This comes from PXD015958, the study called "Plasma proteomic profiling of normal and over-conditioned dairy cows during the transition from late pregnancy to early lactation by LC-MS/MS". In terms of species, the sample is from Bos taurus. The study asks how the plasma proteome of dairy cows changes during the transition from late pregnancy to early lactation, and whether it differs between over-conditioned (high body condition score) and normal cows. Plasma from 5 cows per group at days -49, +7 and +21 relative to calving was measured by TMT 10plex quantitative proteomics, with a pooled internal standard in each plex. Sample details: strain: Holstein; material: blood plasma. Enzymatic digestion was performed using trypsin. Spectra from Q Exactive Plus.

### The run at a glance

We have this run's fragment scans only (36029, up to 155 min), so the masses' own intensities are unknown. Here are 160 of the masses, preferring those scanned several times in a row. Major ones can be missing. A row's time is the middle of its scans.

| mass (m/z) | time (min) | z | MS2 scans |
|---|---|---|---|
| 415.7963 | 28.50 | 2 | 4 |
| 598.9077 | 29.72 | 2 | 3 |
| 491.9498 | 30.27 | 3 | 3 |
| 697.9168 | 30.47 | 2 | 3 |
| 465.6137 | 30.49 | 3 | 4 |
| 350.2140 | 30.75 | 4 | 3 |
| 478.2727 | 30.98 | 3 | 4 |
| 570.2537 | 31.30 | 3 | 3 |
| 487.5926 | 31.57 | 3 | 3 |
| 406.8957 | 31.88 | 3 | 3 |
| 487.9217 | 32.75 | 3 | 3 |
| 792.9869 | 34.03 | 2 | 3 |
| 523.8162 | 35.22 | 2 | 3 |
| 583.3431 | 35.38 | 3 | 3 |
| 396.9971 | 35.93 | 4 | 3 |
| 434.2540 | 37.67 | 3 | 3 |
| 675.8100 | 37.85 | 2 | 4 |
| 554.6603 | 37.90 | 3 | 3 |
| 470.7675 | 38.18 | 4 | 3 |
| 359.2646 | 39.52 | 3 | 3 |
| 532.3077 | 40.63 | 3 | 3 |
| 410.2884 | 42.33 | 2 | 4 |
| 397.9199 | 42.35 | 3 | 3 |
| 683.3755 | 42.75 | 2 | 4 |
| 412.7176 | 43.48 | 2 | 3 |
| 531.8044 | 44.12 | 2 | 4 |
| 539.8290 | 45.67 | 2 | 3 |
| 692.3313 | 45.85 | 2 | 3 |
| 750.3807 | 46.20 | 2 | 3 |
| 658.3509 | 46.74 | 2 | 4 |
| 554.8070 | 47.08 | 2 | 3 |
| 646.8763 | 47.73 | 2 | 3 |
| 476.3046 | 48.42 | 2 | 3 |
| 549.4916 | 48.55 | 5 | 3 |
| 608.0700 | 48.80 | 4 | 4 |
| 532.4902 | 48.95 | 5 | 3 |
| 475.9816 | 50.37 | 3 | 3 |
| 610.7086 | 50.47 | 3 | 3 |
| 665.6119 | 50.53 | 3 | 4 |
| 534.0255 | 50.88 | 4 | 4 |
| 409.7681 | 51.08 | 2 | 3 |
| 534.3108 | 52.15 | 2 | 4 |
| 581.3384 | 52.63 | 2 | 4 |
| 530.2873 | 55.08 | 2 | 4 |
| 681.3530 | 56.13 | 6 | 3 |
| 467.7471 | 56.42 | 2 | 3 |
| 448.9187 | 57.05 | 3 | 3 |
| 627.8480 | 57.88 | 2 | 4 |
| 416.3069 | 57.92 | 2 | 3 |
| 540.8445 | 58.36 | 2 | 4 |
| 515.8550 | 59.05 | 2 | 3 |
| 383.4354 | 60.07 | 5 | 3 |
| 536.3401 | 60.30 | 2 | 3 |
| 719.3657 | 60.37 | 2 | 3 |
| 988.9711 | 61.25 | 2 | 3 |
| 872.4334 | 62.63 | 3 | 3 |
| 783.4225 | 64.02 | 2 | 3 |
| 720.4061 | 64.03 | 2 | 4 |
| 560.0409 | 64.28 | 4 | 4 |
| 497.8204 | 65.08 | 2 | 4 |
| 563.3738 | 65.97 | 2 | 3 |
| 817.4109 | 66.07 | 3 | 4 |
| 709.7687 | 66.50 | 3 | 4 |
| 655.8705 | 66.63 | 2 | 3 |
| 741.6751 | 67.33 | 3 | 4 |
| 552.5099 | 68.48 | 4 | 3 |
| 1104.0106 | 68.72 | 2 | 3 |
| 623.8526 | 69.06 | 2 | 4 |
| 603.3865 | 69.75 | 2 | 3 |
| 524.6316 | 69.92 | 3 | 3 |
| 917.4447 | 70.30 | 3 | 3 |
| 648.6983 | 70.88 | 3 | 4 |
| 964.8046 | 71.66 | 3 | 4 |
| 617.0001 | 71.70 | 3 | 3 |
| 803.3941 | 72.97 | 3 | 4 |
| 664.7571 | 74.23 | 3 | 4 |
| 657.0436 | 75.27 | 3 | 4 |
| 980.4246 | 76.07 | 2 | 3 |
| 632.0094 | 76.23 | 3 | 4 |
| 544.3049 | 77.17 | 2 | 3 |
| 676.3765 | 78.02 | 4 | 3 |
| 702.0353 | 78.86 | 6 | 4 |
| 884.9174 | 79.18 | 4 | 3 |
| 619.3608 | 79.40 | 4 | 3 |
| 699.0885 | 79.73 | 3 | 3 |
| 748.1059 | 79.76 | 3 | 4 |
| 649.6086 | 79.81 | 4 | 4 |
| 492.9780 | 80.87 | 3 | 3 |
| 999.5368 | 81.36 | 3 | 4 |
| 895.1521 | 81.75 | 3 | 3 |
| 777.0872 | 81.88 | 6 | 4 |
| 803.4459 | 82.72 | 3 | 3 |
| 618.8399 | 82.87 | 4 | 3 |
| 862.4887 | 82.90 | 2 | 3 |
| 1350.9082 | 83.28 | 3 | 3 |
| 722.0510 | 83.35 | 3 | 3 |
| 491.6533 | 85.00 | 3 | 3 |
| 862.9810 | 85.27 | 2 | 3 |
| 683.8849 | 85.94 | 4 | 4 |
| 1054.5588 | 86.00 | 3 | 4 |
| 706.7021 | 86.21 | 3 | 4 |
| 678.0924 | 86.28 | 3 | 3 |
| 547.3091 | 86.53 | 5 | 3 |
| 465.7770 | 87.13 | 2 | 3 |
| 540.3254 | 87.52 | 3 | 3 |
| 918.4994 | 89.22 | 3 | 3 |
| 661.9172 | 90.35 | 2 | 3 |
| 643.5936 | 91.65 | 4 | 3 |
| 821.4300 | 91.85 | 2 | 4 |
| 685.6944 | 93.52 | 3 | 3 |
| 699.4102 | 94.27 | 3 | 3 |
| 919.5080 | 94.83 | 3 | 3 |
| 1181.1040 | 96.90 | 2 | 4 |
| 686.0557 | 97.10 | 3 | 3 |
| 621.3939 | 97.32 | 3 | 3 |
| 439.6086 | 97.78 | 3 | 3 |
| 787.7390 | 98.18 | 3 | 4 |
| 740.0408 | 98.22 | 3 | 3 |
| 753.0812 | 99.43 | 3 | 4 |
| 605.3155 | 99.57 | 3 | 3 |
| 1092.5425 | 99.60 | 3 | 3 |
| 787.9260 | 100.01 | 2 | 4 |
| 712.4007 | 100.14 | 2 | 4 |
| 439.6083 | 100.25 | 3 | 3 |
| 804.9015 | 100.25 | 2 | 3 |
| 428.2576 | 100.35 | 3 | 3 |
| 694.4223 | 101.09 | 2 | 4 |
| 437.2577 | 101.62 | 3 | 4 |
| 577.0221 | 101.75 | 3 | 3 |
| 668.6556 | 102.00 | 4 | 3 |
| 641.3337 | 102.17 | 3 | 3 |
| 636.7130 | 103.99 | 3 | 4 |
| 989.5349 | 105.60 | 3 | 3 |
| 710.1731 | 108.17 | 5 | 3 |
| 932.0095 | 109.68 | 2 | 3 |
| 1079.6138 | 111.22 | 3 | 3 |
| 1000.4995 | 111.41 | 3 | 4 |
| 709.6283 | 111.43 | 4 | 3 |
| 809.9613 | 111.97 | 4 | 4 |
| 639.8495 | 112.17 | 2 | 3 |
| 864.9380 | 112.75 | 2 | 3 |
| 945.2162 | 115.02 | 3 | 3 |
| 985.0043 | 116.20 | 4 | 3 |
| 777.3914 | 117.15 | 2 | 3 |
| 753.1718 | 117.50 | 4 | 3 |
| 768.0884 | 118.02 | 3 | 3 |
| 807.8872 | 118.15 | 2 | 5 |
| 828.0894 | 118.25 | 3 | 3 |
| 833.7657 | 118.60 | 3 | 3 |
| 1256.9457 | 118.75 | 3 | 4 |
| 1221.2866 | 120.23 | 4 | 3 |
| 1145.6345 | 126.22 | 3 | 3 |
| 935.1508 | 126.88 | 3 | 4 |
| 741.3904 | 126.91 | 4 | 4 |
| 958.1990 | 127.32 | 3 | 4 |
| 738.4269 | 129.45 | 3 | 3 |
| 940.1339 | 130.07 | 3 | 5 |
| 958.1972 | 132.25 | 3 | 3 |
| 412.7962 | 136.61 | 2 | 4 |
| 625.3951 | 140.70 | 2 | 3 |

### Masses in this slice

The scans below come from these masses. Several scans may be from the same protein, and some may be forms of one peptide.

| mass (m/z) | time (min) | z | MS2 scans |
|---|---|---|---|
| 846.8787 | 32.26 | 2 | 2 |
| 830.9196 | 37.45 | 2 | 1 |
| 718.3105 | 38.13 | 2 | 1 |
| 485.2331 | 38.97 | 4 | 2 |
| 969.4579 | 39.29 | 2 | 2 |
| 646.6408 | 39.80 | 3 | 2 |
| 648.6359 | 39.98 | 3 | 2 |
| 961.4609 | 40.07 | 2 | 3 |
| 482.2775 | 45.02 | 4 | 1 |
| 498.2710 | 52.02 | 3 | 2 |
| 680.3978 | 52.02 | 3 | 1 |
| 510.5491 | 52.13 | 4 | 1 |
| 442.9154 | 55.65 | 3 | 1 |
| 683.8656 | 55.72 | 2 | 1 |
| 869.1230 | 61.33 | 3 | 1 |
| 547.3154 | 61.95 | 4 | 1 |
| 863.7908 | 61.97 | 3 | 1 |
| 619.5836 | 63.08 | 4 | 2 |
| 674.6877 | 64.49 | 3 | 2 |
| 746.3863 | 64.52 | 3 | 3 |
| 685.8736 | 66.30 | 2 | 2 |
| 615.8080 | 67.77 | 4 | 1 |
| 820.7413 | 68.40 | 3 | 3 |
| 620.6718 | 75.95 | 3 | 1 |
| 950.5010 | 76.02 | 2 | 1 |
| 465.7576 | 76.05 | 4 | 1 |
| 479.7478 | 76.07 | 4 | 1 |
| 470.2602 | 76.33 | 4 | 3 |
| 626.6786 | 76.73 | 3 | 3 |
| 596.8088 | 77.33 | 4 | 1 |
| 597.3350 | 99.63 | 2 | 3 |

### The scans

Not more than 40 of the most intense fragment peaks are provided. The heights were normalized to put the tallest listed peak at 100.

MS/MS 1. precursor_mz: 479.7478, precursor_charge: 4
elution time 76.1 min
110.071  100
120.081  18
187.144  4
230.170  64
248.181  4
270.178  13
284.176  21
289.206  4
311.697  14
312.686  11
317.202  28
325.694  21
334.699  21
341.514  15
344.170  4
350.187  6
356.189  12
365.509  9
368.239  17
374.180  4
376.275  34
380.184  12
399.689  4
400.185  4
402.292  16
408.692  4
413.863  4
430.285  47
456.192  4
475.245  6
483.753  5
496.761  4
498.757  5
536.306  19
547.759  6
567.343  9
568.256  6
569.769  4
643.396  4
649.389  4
Fragment ions: 110.071 is immonium H; 230.170 is cleaved tag; 430.285 is b2; 376.275 is y1; 317.202 is b1; 334.699 is b4++; 325.694 is b4-H2O++; 284.176 is b3++; 536.306 is y2; 120.081 is immonium F; 402.292 is a2; 567.343 is b3; 475.245 is parent-H2O++++; 568.256 is y7++; 289.206 is a1; 569.769 is b8++; 649.389 is y3
Peptide matches:
  [+229.1629]-SLHTLFGDELC[+57.0215]K[+229.1629] with a calcium ion in place of two protons (+37.947 Da); the site is not settled: high, 90%

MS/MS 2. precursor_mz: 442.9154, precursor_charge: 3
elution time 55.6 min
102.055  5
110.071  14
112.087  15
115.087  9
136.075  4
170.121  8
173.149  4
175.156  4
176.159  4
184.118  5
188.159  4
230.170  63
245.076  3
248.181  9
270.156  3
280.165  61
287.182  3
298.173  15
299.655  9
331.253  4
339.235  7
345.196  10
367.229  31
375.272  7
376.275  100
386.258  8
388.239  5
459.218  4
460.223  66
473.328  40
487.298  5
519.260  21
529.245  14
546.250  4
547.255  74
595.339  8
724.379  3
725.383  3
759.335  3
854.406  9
Fragment ions: 376.275 is y1; 547.255 is b3; 460.223 is b2; 230.170 is cleaved tag; 473.328 is y2; 519.260 is a3; 529.245 is b3-H2O; 345.196 is b1; 854.406 is b6
Peptide matches:
  [+229.1629]-DDSPD[-18.0106]LPK[+229.1629]: moderate, 70%

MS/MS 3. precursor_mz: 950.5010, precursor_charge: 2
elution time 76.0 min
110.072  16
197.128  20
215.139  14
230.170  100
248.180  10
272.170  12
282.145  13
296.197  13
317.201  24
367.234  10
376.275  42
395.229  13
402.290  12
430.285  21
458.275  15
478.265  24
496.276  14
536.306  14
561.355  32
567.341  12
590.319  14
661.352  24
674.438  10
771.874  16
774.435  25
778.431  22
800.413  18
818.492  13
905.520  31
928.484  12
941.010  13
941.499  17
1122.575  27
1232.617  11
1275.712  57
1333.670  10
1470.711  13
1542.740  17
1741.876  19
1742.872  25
Against scan 1, this peptide measures about 15.97 Da lighter. The peaks in common include scan 1's b1, b2, b3, y1 and y2.
Fragment ions: 230.170 is cleaved tag; 376.275 is y1; 1122.575 is b8; 317.201 is b1; 778.431 is y4; 430.285 is b2; 941.499 is parent-H2O++; 110.072 is immonium H; 536.306 is y2; 1470.711 is y10; 402.290 is a2; 567.341 is b3; 1232.617 is y8; 1333.670 is y9
Peptide matches:
  [+229.1629]-SLHTLFGDELC[+57.0215]K[+229.1629] with a sodium ion in place of a proton (+21.982 Da); the site is not settled: high, 90%

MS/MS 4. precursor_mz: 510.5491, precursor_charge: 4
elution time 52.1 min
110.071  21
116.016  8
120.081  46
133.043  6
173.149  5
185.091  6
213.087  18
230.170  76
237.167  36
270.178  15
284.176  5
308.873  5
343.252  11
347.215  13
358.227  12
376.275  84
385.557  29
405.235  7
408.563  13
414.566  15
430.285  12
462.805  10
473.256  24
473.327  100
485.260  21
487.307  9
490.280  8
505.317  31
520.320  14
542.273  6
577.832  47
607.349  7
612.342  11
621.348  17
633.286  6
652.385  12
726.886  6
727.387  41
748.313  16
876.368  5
Fragment ions: 473.327 is y2; 376.275 is y1; 230.170 is cleaved tag; 577.832 is b6++; 727.387 is b9++; 237.167 is y2++; 385.557 is b6+++; 485.260 is b9+++; 110.071 is immonium H; 213.087 is PD internal; 621.348 is b7++; 414.566 is b7+++; 520.320 is b5++; 347.215 is b5+++; 430.285 is b2; 612.342 is b7-H2O++; 343.252 is b1; 462.805 is b4++; 185.091 is SP internal; 284.176 is b3++; 308.873 is b4+++
Peptide matches:
  [+229.1629]-LSHK[+229.1629]DDSPDLPK[+229.1629]: very high, 99%

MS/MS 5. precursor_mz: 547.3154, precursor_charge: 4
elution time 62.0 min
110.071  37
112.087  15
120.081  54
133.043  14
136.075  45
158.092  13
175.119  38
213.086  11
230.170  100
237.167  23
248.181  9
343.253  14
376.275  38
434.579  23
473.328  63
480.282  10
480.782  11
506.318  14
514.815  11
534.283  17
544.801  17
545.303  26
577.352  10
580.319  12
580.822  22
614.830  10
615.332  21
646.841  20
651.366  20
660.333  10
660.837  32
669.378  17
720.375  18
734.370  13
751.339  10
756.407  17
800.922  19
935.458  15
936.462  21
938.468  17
Compared with scan 4, this peptide measures about 147.07 Da heavier. Shared peaks include scan 4's y1, y2 and y2++. Shifted by that mass, divided by the ion's charge: scan 4's b2 to 577.352 (b3 here), b6++ to 651.366 (b7++ here), b6+++ to 434.579 (b7+++ here), b9++ to 800.922 (b10++ here), b9+++ to 534.283 (b10+++ here).
Fragment ions: 230.170 is cleaved tag; 473.328 is y2; 120.081 is immonium F; 376.275 is y1; 110.071 is immonium H; 237.167 is y2++; 434.579 is b7+++; 651.366 is b7++; 800.922 is b10++; 534.283 is b10+++; 577.352 is b3
Peptide matches:
  [+229.1629]-FLSHK[+229.1629]DDSPDLPK[+229.1629]: low, 60%

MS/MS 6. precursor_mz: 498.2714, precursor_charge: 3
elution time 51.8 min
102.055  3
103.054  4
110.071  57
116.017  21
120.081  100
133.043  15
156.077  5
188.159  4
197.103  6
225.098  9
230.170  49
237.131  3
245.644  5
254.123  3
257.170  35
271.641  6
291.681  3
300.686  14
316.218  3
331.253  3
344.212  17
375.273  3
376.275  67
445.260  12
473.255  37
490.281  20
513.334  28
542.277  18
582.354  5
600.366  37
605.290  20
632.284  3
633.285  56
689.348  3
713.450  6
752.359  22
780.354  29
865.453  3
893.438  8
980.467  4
Fragment ions: 120.081 is immonium F; 376.275 is y1; 110.071 is immonium H; 633.285 is b3; 230.170 is cleaved tag; 473.255 is b2; 600.366 is y3; 257.170 is y2++; 780.354 is b4; 513.334 is y2; 752.359 is a4; 605.290 is a3; 344.212 is b1; 133.043 is immonium C(cam); 300.686 is y3++; 445.260 is a2; 225.098 is SH internal; 893.438 is b5; 713.450 is y4; 197.103 is SH-CO internal; 582.354 is y3-H2O; 980.467 is b6; 102.055 is immonium E; 316.218 is a1; 291.681 is y3-H2O++
Peptide matches:
  [+229.1629]-NEC[+57.0215]FLSHK[+229.1629]: very high, 99%

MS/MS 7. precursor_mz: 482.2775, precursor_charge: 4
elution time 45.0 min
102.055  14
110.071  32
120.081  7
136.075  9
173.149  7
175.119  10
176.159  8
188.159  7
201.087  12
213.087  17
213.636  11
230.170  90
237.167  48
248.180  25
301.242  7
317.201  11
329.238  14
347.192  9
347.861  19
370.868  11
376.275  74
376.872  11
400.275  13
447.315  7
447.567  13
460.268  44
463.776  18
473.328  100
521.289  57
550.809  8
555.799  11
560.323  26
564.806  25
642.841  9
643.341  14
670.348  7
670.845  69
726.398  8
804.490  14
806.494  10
Against scan 4, this peptide measures about 113.09 Da lighter. Shared peaks include scan 4's y1, y2 and y2++. Shifted by that mass, divided by the ion's charge: scan 4's b2 to 317.201 (b1 here), b5++ to 463.776 (b4++ here), b6++ to 521.289 (b5++ here), b6+++ to 347.861 (b5+++ here), b7++ to 564.806 (b6++ here).
Fragment ions: 473.328 is y2; 230.170 is cleaved tag; 376.275 is y1; 670.845 is b8++; 521.289 is b5++; 237.167 is y2++; 110.071 is immonium H; 564.806 is b6++; 347.861 is b5+++; 463.776 is b4++; 213.087 is PD internal; 447.567 is b8+++; 317.201 is b1; 555.799 is b6-H2O++; 376.872 is b6+++
Peptide matches:
  [+229.1629]-SHK[+229.1629]DDSPDLPK[+229.1629]: very high, 99%

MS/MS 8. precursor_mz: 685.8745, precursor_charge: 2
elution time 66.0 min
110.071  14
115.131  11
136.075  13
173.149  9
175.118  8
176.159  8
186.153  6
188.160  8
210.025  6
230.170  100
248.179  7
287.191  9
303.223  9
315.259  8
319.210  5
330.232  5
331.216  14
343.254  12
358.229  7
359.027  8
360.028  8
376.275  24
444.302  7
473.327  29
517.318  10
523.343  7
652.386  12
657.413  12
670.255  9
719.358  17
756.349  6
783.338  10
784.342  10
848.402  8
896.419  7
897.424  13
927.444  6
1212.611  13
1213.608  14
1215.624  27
Fragment ions: 230.170 is cleaved tag; 376.275 is y1; 719.358 is b4; 331.216 is b1; 652.386 is y3; 303.223 is a1; 848.402 is b5; 523.343 is y2; 444.302 is b2; 927.444 is y5
Peptide matches:
  [+229.1629]-TLC[+57.0215]DEFK[+229.1629]: very high, 98%

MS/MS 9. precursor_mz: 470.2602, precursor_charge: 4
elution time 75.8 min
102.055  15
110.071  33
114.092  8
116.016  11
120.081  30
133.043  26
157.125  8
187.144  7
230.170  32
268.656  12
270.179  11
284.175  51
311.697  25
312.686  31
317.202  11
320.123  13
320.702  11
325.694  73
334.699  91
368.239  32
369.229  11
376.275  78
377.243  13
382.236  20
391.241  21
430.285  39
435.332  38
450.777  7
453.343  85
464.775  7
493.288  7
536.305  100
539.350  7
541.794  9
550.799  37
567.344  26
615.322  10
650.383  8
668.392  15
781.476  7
Against scan 3, the neutral mass is about 21.98 Da lighter. Recurring here: scan 3's b1, b2, b3, y1 and y2.
Fragment ions: 536.305 is y2; 334.699 is b4++; 376.275 is y1; 325.694 is b4-H2O++; 284.175 is b3++; 430.285 is b2; 550.799 is b8++; 110.071 is immonium H; 230.170 is cleaved tag; 120.081 is immonium F; 567.344 is b3; 133.043 is immonium C(cam); 391.241 is b5++; 382.236 is b5-H2O++; 102.055 is immonium E; 668.392 is b4; 320.123 is FGD internal; 268.656 is y2++; 317.202 is b1; 615.322 is b9++; 541.794 is b8-H2O++; 650.383 is b4-H2O; 464.775 is b6++; 539.350 is a3; 781.476 is b5; 493.288 is b7++
Peptide matches:
  [+229.1629]-SLHTLFGDELC[+57.0215]K[+229.1629]: very high, 99%

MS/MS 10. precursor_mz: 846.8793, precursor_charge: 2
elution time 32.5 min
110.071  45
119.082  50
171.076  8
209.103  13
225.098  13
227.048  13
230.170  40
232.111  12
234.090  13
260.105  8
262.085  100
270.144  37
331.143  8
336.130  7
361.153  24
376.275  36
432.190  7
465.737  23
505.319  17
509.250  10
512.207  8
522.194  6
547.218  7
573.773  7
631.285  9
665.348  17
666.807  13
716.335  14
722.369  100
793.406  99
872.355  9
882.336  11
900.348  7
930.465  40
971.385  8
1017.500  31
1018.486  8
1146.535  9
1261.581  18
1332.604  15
Fragment ions: 722.369 is y4; 262.085 is b2; 793.406 is y5; 110.071 is immonium H; 230.170 is cleaved tag; 930.465 is y6; 376.275 is y1; 1017.500 is y7; 361.153 is b3; 465.737 is y6++; 1261.581 is y9; 505.319 is y2; 665.348 is y3; 1332.604 is y10; 716.335 is y11++; 234.090 is a2; 666.807 is y10++; 225.098 is SH internal; 209.103 is HA internal; 232.111 is C[+57.0215]V-CO internal; 882.336 is b8-H2O; 509.250 is y7++; 1146.535 is y8; 631.285 is y9++; 872.355 is a8; 331.143 is C[+57.0215]VA internal; 971.385 is b9; 260.105 is C[+57.0215]V internal; 432.190 is b4; 900.348 is b8; 547.218 is b5; 573.773 is y8++
Peptide matches:
  TC[+57.0215]VADESHAGC[+57.0215]EK[+229.1629]: very high, 99%

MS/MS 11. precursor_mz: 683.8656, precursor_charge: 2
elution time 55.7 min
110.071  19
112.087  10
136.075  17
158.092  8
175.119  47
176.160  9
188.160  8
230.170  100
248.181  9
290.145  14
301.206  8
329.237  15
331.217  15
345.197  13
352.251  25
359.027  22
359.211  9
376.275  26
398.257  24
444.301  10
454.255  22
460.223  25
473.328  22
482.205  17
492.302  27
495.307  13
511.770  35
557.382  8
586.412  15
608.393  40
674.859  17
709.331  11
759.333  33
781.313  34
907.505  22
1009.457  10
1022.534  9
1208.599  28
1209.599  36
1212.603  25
Fragment ions: 230.170 is cleaved tag; 511.770 is y7++; 781.313 is b5; 376.275 is y1; 460.223 is b2; 473.328 is y2; 454.255 is y6++; 907.505 is y6; 674.859 is parent-H2O++; 586.412 is y3; 345.197 is b1; 1022.534 is y7
Peptide matches:
  [+229.1629]-DDSPDLPK[+229.1629] with a sodium ion in place of a proton (+21.982 Da); the site is not settled: high, 90%

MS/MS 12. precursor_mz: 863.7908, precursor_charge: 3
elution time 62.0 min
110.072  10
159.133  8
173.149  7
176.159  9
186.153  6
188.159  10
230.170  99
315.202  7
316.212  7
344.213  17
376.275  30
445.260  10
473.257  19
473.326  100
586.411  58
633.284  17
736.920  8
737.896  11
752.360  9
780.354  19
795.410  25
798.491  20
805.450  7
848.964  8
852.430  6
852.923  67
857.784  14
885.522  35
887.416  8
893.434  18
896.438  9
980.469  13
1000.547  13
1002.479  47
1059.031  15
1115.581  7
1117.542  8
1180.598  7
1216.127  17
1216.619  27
Compared with scan 4, this peptide measures about 550.18 Da heavier. Shared peaks include that scan's y1 and y2. Shifted by that mass, divided by the ion's charge: scan 4's b1 to 893.434 (b5 here), b2 to 980.469 (b6 here), b4++ to 737.896 (b8++ here), b5++ to 795.410 (b9++ here), b6++ to 852.923 (b10++ here).
Fragment ions: 473.326 is y2; 230.170 is cleaved tag; 852.923 is b10++; 586.411 is y3; 1002.479 is b13++; 885.522 is y6; 376.275 is y1; 795.410 is b9++; 798.491 is y5; 473.257 is b2; 780.354 is b4; 893.434 is b5; 344.213 is b1; 633.284 is b3; 857.784 is parent-H2O+++; 1000.547 is y7; 980.469 is b6; 737.896 is b8++; 110.072 is immonium H; 445.260 is a2; 752.360 is a4; 896.438 is b11++; 848.964 is y11++; 736.920 is y9++; 805.450 is y10++; 1115.581 is y8
Peptide matches:
  [+229.1629]-NEC[+57.0215]FLSHK[+229.1629]DDSPDLPK[+229.1629]: very high, 99%

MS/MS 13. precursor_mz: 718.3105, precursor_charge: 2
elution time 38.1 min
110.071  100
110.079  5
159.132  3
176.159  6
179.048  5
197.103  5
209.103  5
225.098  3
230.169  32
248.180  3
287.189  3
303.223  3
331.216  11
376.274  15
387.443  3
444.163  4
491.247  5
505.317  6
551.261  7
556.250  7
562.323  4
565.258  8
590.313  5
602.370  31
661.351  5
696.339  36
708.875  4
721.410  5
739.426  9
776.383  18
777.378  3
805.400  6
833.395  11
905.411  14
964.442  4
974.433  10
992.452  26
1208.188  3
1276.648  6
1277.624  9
Fragment ions: 110.071 is immonium H; 230.169 is cleaved tag; 992.452 is b7; 776.383 is b5; 905.411 is b6; 331.216 is b1; 974.433 is b7-H2O; 565.258 is b8++; 556.250 is b8-H2O++; 197.103 is SH-CO internal; 209.103 is HA internal; 179.048 is y1; 661.351 is b4; 590.313 is b3; 491.247 is b2; 562.323 is a3; 444.163 is y4; 303.223 is a1; 225.098 is SH internal
Peptide matches:
  [+229.1629]-TC[+57.0215]VADESHAGC[+57.0215]: very high, 99%

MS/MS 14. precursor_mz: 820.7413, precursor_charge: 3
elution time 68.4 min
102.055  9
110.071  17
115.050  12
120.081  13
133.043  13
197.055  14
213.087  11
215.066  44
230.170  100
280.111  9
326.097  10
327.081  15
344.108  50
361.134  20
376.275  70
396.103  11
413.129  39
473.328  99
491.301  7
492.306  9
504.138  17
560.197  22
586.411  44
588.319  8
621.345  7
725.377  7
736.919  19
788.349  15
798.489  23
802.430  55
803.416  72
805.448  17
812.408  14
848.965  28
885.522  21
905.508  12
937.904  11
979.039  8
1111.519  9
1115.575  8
Fragment ions: 230.170 is cleaved tag; 473.328 is y2; 376.275 is y1; 586.411 is y3; 798.489 is y5; 885.522 is y6; 110.071 is immonium H; 788.349 is b10++; 133.043 is immonium C(cam); 120.081 is immonium F; 937.904 is b13++; 102.055 is immonium E; 1115.575 is y8
Peptide matches:
  [+229.1629]-NEC[+57.0215]FLSHK[+100.0160]DDSPDLPK[+229.1629]: very low, 30%

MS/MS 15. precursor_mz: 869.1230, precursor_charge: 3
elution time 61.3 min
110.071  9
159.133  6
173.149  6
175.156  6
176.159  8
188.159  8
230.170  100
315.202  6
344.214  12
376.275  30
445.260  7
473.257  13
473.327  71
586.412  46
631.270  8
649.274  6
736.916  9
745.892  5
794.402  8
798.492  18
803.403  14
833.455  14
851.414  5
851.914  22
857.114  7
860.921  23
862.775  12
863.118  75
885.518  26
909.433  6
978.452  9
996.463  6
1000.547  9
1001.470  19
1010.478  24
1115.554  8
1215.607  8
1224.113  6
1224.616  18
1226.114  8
Fragment ions: none
Peptide matches: unidentified

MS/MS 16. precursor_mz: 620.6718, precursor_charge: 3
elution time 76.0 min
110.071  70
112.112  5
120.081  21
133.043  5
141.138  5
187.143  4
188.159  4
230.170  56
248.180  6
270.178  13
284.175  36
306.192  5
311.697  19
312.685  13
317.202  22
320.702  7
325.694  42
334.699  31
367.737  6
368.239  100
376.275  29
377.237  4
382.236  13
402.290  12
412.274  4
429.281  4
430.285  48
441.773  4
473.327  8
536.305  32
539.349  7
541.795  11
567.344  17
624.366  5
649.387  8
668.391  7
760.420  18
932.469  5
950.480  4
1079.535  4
Fragment ions: none
Peptide matches: no reliable match

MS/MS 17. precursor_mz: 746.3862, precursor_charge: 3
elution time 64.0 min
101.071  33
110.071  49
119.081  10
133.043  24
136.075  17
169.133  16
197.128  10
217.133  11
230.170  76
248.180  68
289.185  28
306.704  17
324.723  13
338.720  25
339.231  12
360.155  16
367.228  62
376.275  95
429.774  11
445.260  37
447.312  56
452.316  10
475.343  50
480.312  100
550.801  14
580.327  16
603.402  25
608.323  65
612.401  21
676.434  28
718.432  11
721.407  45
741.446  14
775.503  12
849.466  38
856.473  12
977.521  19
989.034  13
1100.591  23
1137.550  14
Fragment ions: 376.275 is y1; 230.170 is cleaved tag; 608.323 is b3; 475.343 is y2; 110.071 is immonium H; 721.407 is b4; 849.466 is b5; 445.260 is b2; 101.071 is immonium Q; 133.043 is immonium C(cam); 1100.591 is y7; 612.401 is y3; 977.521 is b6; 136.075 is immonium Y; 306.704 is y3++; 580.327 is a3; 360.155 is PFD internal; 741.446 is y4; 550.801 is y7++; 1137.550 is b7; 856.473 is y5
Peptide matches:
  [+229.1629]-SQYLQQC[+57.0215]PFDEHVK[+229.1629]: very high, 99%

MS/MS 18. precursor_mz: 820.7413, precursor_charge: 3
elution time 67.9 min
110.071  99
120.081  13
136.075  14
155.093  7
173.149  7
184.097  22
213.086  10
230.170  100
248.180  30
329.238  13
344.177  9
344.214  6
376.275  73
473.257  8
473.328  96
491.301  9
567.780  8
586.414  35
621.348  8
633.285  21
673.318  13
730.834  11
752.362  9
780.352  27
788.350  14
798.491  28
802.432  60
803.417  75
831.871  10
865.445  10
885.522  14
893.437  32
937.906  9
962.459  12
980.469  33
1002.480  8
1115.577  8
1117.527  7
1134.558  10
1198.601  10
Against scan 12, the neutral mass is about 129.15 Da lighter. Shared peaks include scan 12's b5, b6, y1, y2, y3, y5, y6 and y8. Moved by the same mass, divided by the ion's charge: scan 12's b8++ to 673.318, b9++ to 730.834, b10++ to 788.350, b11++ to 831.871, b13++ to 937.906.
Fragment ions: 230.170 is cleaved tag; 110.071 is immonium H; 473.328 is y2; 376.275 is y1; 586.414 is y3; 980.469 is b6; 893.437 is b5; 798.491 is y5; 780.352 is b4; 633.285 is b3; 788.350 is b10++; 885.522 is y6; 120.081 is immonium F; 673.318 is b8++; 962.459 is b6-H2O; 730.834 is b9++; 831.871 is b11++; 213.086 is PD internal; 865.445 is a5; 937.906 is b13++; 752.362 is a4; 473.257 is b2; 1115.577 is y8; 1117.527 is b7; 344.214 is b1
Peptide matches:
  [+229.1629]-NEC[+57.0215]FLSHK[+100.0160]DDSPDLPK[+229.1629]: high, 90%

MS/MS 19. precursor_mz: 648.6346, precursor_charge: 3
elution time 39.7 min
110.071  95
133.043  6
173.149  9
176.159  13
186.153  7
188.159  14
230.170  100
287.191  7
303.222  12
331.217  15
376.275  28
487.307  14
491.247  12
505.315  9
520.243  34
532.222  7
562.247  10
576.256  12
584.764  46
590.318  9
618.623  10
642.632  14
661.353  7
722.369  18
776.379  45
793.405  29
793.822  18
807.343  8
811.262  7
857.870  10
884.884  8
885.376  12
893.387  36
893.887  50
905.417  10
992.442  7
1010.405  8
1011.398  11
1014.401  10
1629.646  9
Fragment ions: none
Peptide matches: unknown

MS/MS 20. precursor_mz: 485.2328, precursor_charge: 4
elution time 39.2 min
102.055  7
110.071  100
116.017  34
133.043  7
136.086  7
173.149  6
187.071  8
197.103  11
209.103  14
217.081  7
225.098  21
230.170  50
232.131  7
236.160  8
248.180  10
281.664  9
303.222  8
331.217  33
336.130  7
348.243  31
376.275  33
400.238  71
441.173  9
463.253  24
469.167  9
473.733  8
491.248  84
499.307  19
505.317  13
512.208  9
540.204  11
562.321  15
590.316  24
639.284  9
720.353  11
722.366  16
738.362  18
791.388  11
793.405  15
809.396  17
Compared with scan 10, this peptide measures about 245.16 Da heavier. Recurring here: scan 10's y1, y2, y4 and y5.
Fragment ions: 110.071 is immonium H; 491.248 is b2; 230.170 is cleaved tag; 331.217 is b1; 376.275 is y1; 463.253 is a2; 590.316 is b3; 225.098 is H[+15.9949]A internal; 722.366 is y4; 562.321 is a3; 793.405 is y5; 505.317 is y2; 197.103 is H[+15.9949]A-CO internal; 639.284 is y9++; 441.173 is ESH[+15.9949]A internal; 303.222 is a1; 473.733 is y6++; 187.071 is AD internal; 133.043 is immonium C(cam); 102.055 is immonium E; 217.081 is ES internal
Peptide matches:
  [+229.1629]-TC[+57.0215]VADESH[+15.9949]AGC[+57.0215]EK[+229.1629]: moderate, 70%

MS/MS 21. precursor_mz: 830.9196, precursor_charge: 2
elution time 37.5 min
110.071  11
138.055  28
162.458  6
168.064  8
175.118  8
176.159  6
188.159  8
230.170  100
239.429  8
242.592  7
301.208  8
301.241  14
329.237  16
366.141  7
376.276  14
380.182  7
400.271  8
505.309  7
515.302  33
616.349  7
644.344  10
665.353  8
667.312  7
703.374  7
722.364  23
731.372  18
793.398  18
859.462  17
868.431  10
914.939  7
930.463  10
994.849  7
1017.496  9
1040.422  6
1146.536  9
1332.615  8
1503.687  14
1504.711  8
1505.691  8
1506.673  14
Relative to scan 10, the neutral mass is about 31.92 Da lighter. The peaks in common include that scan's y2, y3, y4, y5, y6, y7, y8 and y10. Moved by the same mass: that scan's b3 to 329.237 (b1 here), b4 to 400.271 (b2 here), b5 to 515.302 (b3 here), b8 to 868.431 (b6 here).
Fragment ions: 230.170 is cleaved tag; 515.302 is b3; 722.364 is y4; 793.398 is y5; 731.372 is b5; 329.237 is b1; 376.276 is y1; 301.241 is a1; 110.071 is immonium H; 644.344 is b4; 868.431 is b6; 930.463 is y6; 1146.536 is y8; 1017.496 is y7; 400.271 is b2; 665.353 is y3; 1332.615 is y10; 616.349 is a4; 505.309 is y2
Peptide matches:
  [+229.1629]-VADESHAGC[+57.0215]EK[+229.1629]: very high, 99%

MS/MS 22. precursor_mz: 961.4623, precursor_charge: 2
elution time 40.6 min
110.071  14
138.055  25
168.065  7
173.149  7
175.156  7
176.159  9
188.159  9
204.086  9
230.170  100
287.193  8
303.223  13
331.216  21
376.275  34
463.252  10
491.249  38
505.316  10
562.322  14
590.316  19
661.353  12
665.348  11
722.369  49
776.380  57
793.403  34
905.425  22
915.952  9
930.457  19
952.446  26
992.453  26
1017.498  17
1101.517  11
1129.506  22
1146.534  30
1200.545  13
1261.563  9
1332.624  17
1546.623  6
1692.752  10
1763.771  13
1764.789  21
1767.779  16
Relative to scan 10, this peptide measures about 229.17 Da heavier. Shared peaks include scan 10's y2, y3, y4, y5, y6, y7, y8 and y9. Shifted by that mass: scan 10's b2 to 491.249, b3 to 590.316, b4 to 661.353, b5 to 776.380, b8 to 1129.506.
Fragment ions: 230.170 is cleaved tag; 776.380 is b5; 722.369 is y4; 491.249 is b2; 793.403 is y5; 376.275 is y1; 1146.534 is y8; 992.453 is b7; 952.446 is parent-H2O++; 1129.506 is b8; 905.425 is b6; 331.216 is b1; 930.457 is y6; 590.316 is b3; 1017.498 is y7; 110.071 is immonium H; 562.322 is a3; 1200.545 is b9; 303.223 is a1; 661.353 is b4; 1101.517 is a8; 665.348 is y3; 505.316 is y2; 463.252 is a2; 1261.563 is y9; 1546.623 is b12
Peptide matches:
  [+229.1629]-TC[+57.0215]VADESHAGC[+57.0215]EK[+229.1629]: very high, 99%

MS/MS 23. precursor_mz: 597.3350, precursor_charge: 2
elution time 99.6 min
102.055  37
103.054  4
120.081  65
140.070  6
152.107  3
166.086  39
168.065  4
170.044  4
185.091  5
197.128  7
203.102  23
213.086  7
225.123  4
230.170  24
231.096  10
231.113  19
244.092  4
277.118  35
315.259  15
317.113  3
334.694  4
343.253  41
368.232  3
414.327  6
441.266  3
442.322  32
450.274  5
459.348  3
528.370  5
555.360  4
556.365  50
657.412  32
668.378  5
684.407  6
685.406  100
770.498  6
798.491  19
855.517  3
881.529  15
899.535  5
Fragment ions: 685.406 is b4; 120.081 is immonium F; 556.365 is b3; 343.253 is b1; 166.086 is y1; 102.055 is immonium E; 277.118 is y2-H2O; 657.412 is a4; 442.322 is b2; 230.170 is cleaved tag; 203.102 is TE-CO internal; 798.491 is b5; 315.259 is a1; 881.529 is b6-H2O; 231.096 is TE internal; 213.086 is TE-H2O internal; 770.498 is a5; 414.327 is a2; 528.370 is a3; 899.535 is b6; 668.378 is b4-NH3; 244.092 is NE internal
Peptide matches:
  [+229.1629]-LVNELTEF: very high, 99%

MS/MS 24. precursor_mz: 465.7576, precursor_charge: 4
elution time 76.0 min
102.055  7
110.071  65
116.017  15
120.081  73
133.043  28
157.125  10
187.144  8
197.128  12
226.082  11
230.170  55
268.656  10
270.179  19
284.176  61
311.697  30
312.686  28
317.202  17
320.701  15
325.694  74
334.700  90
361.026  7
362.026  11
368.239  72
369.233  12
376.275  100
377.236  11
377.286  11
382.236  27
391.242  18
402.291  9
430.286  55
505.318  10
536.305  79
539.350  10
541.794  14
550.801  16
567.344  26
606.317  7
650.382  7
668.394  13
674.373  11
Fragment ions: none
Peptide matches: no confident match

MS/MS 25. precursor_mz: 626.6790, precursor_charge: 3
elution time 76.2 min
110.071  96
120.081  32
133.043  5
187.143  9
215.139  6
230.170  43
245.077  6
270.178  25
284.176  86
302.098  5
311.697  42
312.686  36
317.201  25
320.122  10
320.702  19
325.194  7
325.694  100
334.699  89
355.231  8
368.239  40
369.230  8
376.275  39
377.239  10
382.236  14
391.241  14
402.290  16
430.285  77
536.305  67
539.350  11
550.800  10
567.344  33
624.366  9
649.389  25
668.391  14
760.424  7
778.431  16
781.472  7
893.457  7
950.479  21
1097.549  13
Same neutral mass as scan 9, in a different charge state and at about the same time. Shared peaks include scan 9's b3++, b4, b4++, b5, b5++, b8++, y1 and y2.
Fragment ions: 325.694 is b4-H2O++; 110.071 is immonium H; 334.699 is b4++; 284.176 is b3++; 430.285 is b2; 536.305 is y2; 230.170 is cleaved tag; 376.275 is y1; 567.344 is b3; 120.081 is immonium F; 649.389 is y3; 317.201 is b1; 950.479 is y6; 402.290 is a2; 778.431 is y4; 668.391 is b4; 382.236 is b5-H2O++; 391.241 is b5++; 1097.549 is y7; 539.350 is a3; 550.800 is b8++; 320.122 is FGD internal; 187.143 is TL-CO internal; 893.457 is y5; 760.424 is y4-H2O; 781.472 is b5; 215.139 is TL internal; 245.077 is DE internal; 302.098 is GDE internal; 133.043 is immonium C(cam)
Peptide matches:
  [+229.1629]-SLHTLFGDELC[+57.0215]K[+229.1629]: very high, 99%

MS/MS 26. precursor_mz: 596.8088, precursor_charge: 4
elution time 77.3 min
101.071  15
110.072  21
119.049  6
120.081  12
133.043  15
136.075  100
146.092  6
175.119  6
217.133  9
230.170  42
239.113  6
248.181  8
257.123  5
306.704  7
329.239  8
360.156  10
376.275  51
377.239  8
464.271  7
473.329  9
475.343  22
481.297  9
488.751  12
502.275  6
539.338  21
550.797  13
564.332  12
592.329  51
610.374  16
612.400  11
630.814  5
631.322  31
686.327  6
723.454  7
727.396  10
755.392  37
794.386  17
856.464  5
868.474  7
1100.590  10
Against scan 17, the neutral mass is about 147.07 Da heavier. Shared peaks include scan 17's y1, y2, y3, y3++, y5, y7 and y7++. Shifted by that mass: scan 17's b2 to 592.329 (b3 here), b3 to 755.392 (b4 here), b4 to 868.474 (b5 here).
Fragment ions: 136.075 is immonium Y; 592.329 is b3; 376.275 is y1; 230.170 is cleaved tag; 755.392 is b4; 475.343 is y2; 110.072 is immonium H; 101.071 is immonium Q; 133.043 is immonium C(cam); 550.797 is y7++; 120.081 is immonium F; 564.332 is a3; 612.400 is y3; 727.396 is a4; 360.156 is PFD internal; 1100.590 is y7; 377.239 is b1; 464.271 is b2; 306.704 is y3++; 868.474 is b5; 502.275 is y6++; 686.327 is y9-NH3++; 630.814 is y8++; 856.464 is y5; 257.123 is QQ internal
Peptide matches:
  [+229.1629]-FSQYLQQC[+57.0215]PFDEHVK[+229.1629]: very high, 99%

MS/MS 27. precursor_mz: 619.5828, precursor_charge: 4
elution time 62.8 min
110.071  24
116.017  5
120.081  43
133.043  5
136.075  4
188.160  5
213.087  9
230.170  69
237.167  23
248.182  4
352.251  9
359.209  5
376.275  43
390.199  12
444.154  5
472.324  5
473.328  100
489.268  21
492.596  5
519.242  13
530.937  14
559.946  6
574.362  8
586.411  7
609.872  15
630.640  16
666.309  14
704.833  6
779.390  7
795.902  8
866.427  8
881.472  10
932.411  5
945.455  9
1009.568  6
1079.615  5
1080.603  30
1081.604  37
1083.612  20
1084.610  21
Relative to scan 12, the neutral mass is about 114.05 Da lighter. Shared peaks include that scan's y1, y2 and y3. Moved by the same mass: that scan's b2 to 359.209 (b1 here), b3 to 519.242 (b2 here), b4 to 666.309 (b3 here), b5 to 779.390 (b4 here), b6 to 866.427 (b5 here).
Fragment ions: 473.328 is y2; 230.170 is cleaved tag; 120.081 is immonium F; 376.275 is y1; 110.071 is immonium H; 237.167 is y2++; 630.640 is b12+++; 666.309 is b3; 530.937 is b9+++; 519.242 is b2; 945.455 is b12++; 213.087 is PD internal; 866.427 is b5; 795.902 is b9++; 779.390 is b4; 586.411 is y3; 559.946 is b10+++; 492.596 is b8+++; 133.043 is immonium C(cam); 359.209 is b1
Peptide matches:
  [+229.1629]-EC[+57.0215]FLSHK[+229.1629]DDSPDLPK[+229.1629]: very high, 99%

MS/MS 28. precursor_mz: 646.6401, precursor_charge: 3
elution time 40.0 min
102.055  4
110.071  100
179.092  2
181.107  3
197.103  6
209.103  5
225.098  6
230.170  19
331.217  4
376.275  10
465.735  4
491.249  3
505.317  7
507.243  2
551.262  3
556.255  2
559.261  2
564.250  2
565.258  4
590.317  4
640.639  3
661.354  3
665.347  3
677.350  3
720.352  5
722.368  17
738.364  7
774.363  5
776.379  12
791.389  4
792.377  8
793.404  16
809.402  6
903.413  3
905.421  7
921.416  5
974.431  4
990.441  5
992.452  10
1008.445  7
Fragment ions: none
Peptide matches: unknown

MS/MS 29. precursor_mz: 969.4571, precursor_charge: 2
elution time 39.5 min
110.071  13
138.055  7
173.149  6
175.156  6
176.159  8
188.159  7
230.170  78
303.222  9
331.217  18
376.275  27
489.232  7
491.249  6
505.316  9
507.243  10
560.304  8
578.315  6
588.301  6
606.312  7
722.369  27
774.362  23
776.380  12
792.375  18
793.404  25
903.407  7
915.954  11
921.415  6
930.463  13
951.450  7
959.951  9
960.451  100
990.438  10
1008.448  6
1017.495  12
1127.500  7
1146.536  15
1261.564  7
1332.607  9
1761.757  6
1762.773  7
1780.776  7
Fragment ions: none
Peptide matches: unidentified

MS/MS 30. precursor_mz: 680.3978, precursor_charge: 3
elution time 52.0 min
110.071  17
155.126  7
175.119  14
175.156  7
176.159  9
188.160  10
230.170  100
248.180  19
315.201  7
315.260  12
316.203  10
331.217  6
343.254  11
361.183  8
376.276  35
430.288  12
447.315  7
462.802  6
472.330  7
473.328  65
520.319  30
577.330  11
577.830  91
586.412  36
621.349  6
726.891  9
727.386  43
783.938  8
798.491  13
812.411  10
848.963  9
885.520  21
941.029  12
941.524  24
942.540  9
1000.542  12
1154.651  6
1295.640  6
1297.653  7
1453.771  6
The same neutral mass as scan 4, at another charge and at about the same time. Recurring here: that scan's b2, b4++, b5++, b6++, b7++, b9++, y1 and y2.
Fragment ions: 230.170 is cleaved tag; 577.830 is b6++; 473.328 is y2; 727.386 is b9++; 586.412 is y3; 376.276 is y1; 520.319 is b5++; 885.520 is y6; 110.071 is immonium H; 798.491 is y5; 1000.542 is y7; 430.288 is b2; 315.260 is a1; 343.254 is b1; 848.963 is y11++; 783.938 is b10++; 1453.771 is b9; 462.802 is b4++; 621.349 is b7++; 1154.651 is b6
Peptide matches:
  [+229.1629]-LSHK[+229.1629]DDSPDLPK[+229.1629]: very high, 99%

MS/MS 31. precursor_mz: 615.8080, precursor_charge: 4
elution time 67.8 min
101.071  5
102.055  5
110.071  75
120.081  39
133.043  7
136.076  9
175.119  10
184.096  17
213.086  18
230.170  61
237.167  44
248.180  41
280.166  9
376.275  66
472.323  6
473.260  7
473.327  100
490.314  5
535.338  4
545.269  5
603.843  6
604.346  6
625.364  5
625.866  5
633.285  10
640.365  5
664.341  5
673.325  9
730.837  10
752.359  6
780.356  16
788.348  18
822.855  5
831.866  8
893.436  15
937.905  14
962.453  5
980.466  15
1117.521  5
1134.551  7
Same neutral mass as scan 18, at another charge and at about the same time. Recurring here: scan 18's b7, b8++, b9++, b10++, b11++, b13++, y1 and y2.
Fragment ions: 473.327 is y2; 110.071 is immonium H; 376.275 is y1; 230.170 is cleaved tag; 237.167 is y2++; 120.081 is immonium F; 213.086 is PD internal; 788.348 is b10++; 780.356 is b4; 893.436 is b5; 980.466 is b6; 937.905 is b13++; 633.285 is b3; 730.837 is b9++; 673.325 is b8++; 831.866 is b11++; 473.260 is b2; 133.043 is immonium C(cam); 752.359 is a4; 962.453 is b6-H2O; 102.055 is immonium E; 1117.521 is b7; 822.855 is b11-H2O++
Peptide matches:
  [+229.1629]-NEC[+57.0215]FLSHK[+100.0160]DDSPDLPK[+229.1629]: high, 85%

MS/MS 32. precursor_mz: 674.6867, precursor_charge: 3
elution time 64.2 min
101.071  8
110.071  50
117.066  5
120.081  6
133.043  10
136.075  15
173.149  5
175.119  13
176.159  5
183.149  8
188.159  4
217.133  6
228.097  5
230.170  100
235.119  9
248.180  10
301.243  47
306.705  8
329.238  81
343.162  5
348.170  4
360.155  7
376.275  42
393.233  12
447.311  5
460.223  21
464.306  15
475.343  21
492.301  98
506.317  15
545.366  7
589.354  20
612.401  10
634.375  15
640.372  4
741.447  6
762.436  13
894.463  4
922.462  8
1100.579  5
Against scan 17, this peptide measures about 215.10 Da lighter. Recurring here: that scan's y1, y2, y3, y3++ and y4. Shifted by that mass: scan 17's b3 to 393.233 (b1 here), b4 to 506.317 (b2 here), b5 to 634.375 (b3 here), b6 to 762.436 (b4 here), b7 to 922.462 (b5 here).
Fragment ions: 230.170 is cleaved tag; 110.071 is immonium H; 376.275 is y1; 475.343 is y2; 634.375 is b3; 506.317 is b2; 136.075 is immonium Y; 762.436 is b4; 393.233 is b1; 133.043 is immonium C(cam); 612.401 is y3; 922.462 is b5; 101.071 is immonium Q; 306.705 is y3++; 360.155 is PFD internal; 741.447 is y4; 120.081 is immonium F; 894.463 is a5
Peptide matches:
  [+229.1629]-YLQQC[+57.0215]PFDEHVK[+229.1629]: very high, 99%

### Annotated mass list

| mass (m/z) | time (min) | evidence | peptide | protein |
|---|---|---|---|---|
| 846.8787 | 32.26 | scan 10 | TC[+57.0215]VADESHAGC[+57.0215]EK[+229.1629] | ALB |
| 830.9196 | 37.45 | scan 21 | [+229.1629]-VADESHAGC[+57.0215]EK[+229.1629] | ALB |
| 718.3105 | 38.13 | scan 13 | [+229.1629]-TC[+57.0215]VADESHAGC[+57.0215] | ALB |
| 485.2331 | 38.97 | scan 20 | [+229.1629]-TC[+57.0215]VADESH[+15.9949]AGC[+57.0215]EK[+229.1629] (uncertain) | ALB, if the peptide is right |
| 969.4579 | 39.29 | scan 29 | unlabelled | - |
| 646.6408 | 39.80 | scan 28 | unlabelled | - |
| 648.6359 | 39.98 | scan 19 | unlabelled | - |
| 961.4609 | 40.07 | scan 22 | [+229.1629]-TC[+57.0215]VADESHAGC[+57.0215]EK[+229.1629] | ALB |
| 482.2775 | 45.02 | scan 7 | [+229.1629]-SHK[+229.1629]DDSPDLPK[+229.1629] | ALB |
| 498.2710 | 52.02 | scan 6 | [+229.1629]-NEC[+57.0215]FLSHK[+229.1629] | ALB |
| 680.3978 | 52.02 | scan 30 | [+229.1629]-LSHK[+229.1629]DDSPDLPK[+229.1629] | ALB |
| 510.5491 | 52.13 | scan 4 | [+229.1629]-LSHK[+229.1629]DDSPDLPK[+229.1629] | ALB |
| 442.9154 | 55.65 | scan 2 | [+229.1629]-DDSPD[-18.0106]LPK[+229.1629] (uncertain) | ALB, if the peptide is right |
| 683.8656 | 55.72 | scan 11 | [+229.1629]-DDSPDLPK[+229.1629] plus a sodium ion in place of a proton (+21.982 Da), site not determined | ALB |
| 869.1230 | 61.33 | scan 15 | unlabelled | - |
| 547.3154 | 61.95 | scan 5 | [+229.1629]-FLSHK[+229.1629]DDSPDLPK[+229.1629] (uncertain) | ALB, if the peptide is right |
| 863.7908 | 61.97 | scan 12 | [+229.1629]-NEC[+57.0215]FLSHK[+229.1629]DDSPDLPK[+229.1629] | ALB |
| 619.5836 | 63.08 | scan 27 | [+229.1629]-EC[+57.0215]FLSHK[+229.1629]DDSPDLPK[+229.1629] | ALB |
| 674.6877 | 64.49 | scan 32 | [+229.1629]-YLQQC[+57.0215]PFDEHVK[+229.1629] | ALB |
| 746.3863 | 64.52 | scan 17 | [+229.1629]-SQYLQQC[+57.0215]PFDEHVK[+229.1629] | ALB |
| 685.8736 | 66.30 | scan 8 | [+229.1629]-TLC[+57.0215]DEFK[+229.1629] | ALB |
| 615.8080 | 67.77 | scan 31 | [+229.1629]-NEC[+57.0215]FLSHK[+100.0160]DDSPDLPK[+229.1629] | ALB |
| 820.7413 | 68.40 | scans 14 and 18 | [+229.1629]-NEC[+57.0215]FLSHK[+100.0160]DDSPDLPK[+229.1629] | ALB |
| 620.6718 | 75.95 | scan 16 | unlabelled | - |
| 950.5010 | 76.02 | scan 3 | [+229.1629]-SLHTLFGDELC[+57.0215]K[+229.1629], carrying a sodium ion in place of a proton (+21.982 Da) at an undetermined site | ALB |
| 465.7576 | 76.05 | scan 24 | unlabelled | - |
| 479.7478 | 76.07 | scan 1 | [+229.1629]-SLHTLFGDELC[+57.0215]K[+229.1629] with a calcium ion in place of two protons (+37.947 Da) (unlocalised) | ALB |
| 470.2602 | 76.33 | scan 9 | [+229.1629]-SLHTLFGDELC[+57.0215]K[+229.1629] | ALB |
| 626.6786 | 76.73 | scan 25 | [+229.1629]-SLHTLFGDELC[+57.0215]K[+229.1629] | ALB |
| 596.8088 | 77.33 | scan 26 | [+229.1629]-FSQYLQQC[+57.0215]PFDEHVK[+229.1629] | ALB |
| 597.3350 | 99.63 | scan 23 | [+229.1629]-LVNELTEF | ALB |

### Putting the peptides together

- Scans 1, 3, 4, 6, 7, 8, 9, 10, 11, 12, 13, 17, 18, 21, 22, 23, 25, 26, 27, 30, 31 and 32: 15 peptides of Albumin (ALB, P02769). These scans cover residues 51-73, 76-100, 123-138 and 145-151 of its 607 residues. Scans 2, 5, 14 and 20 may belong here too.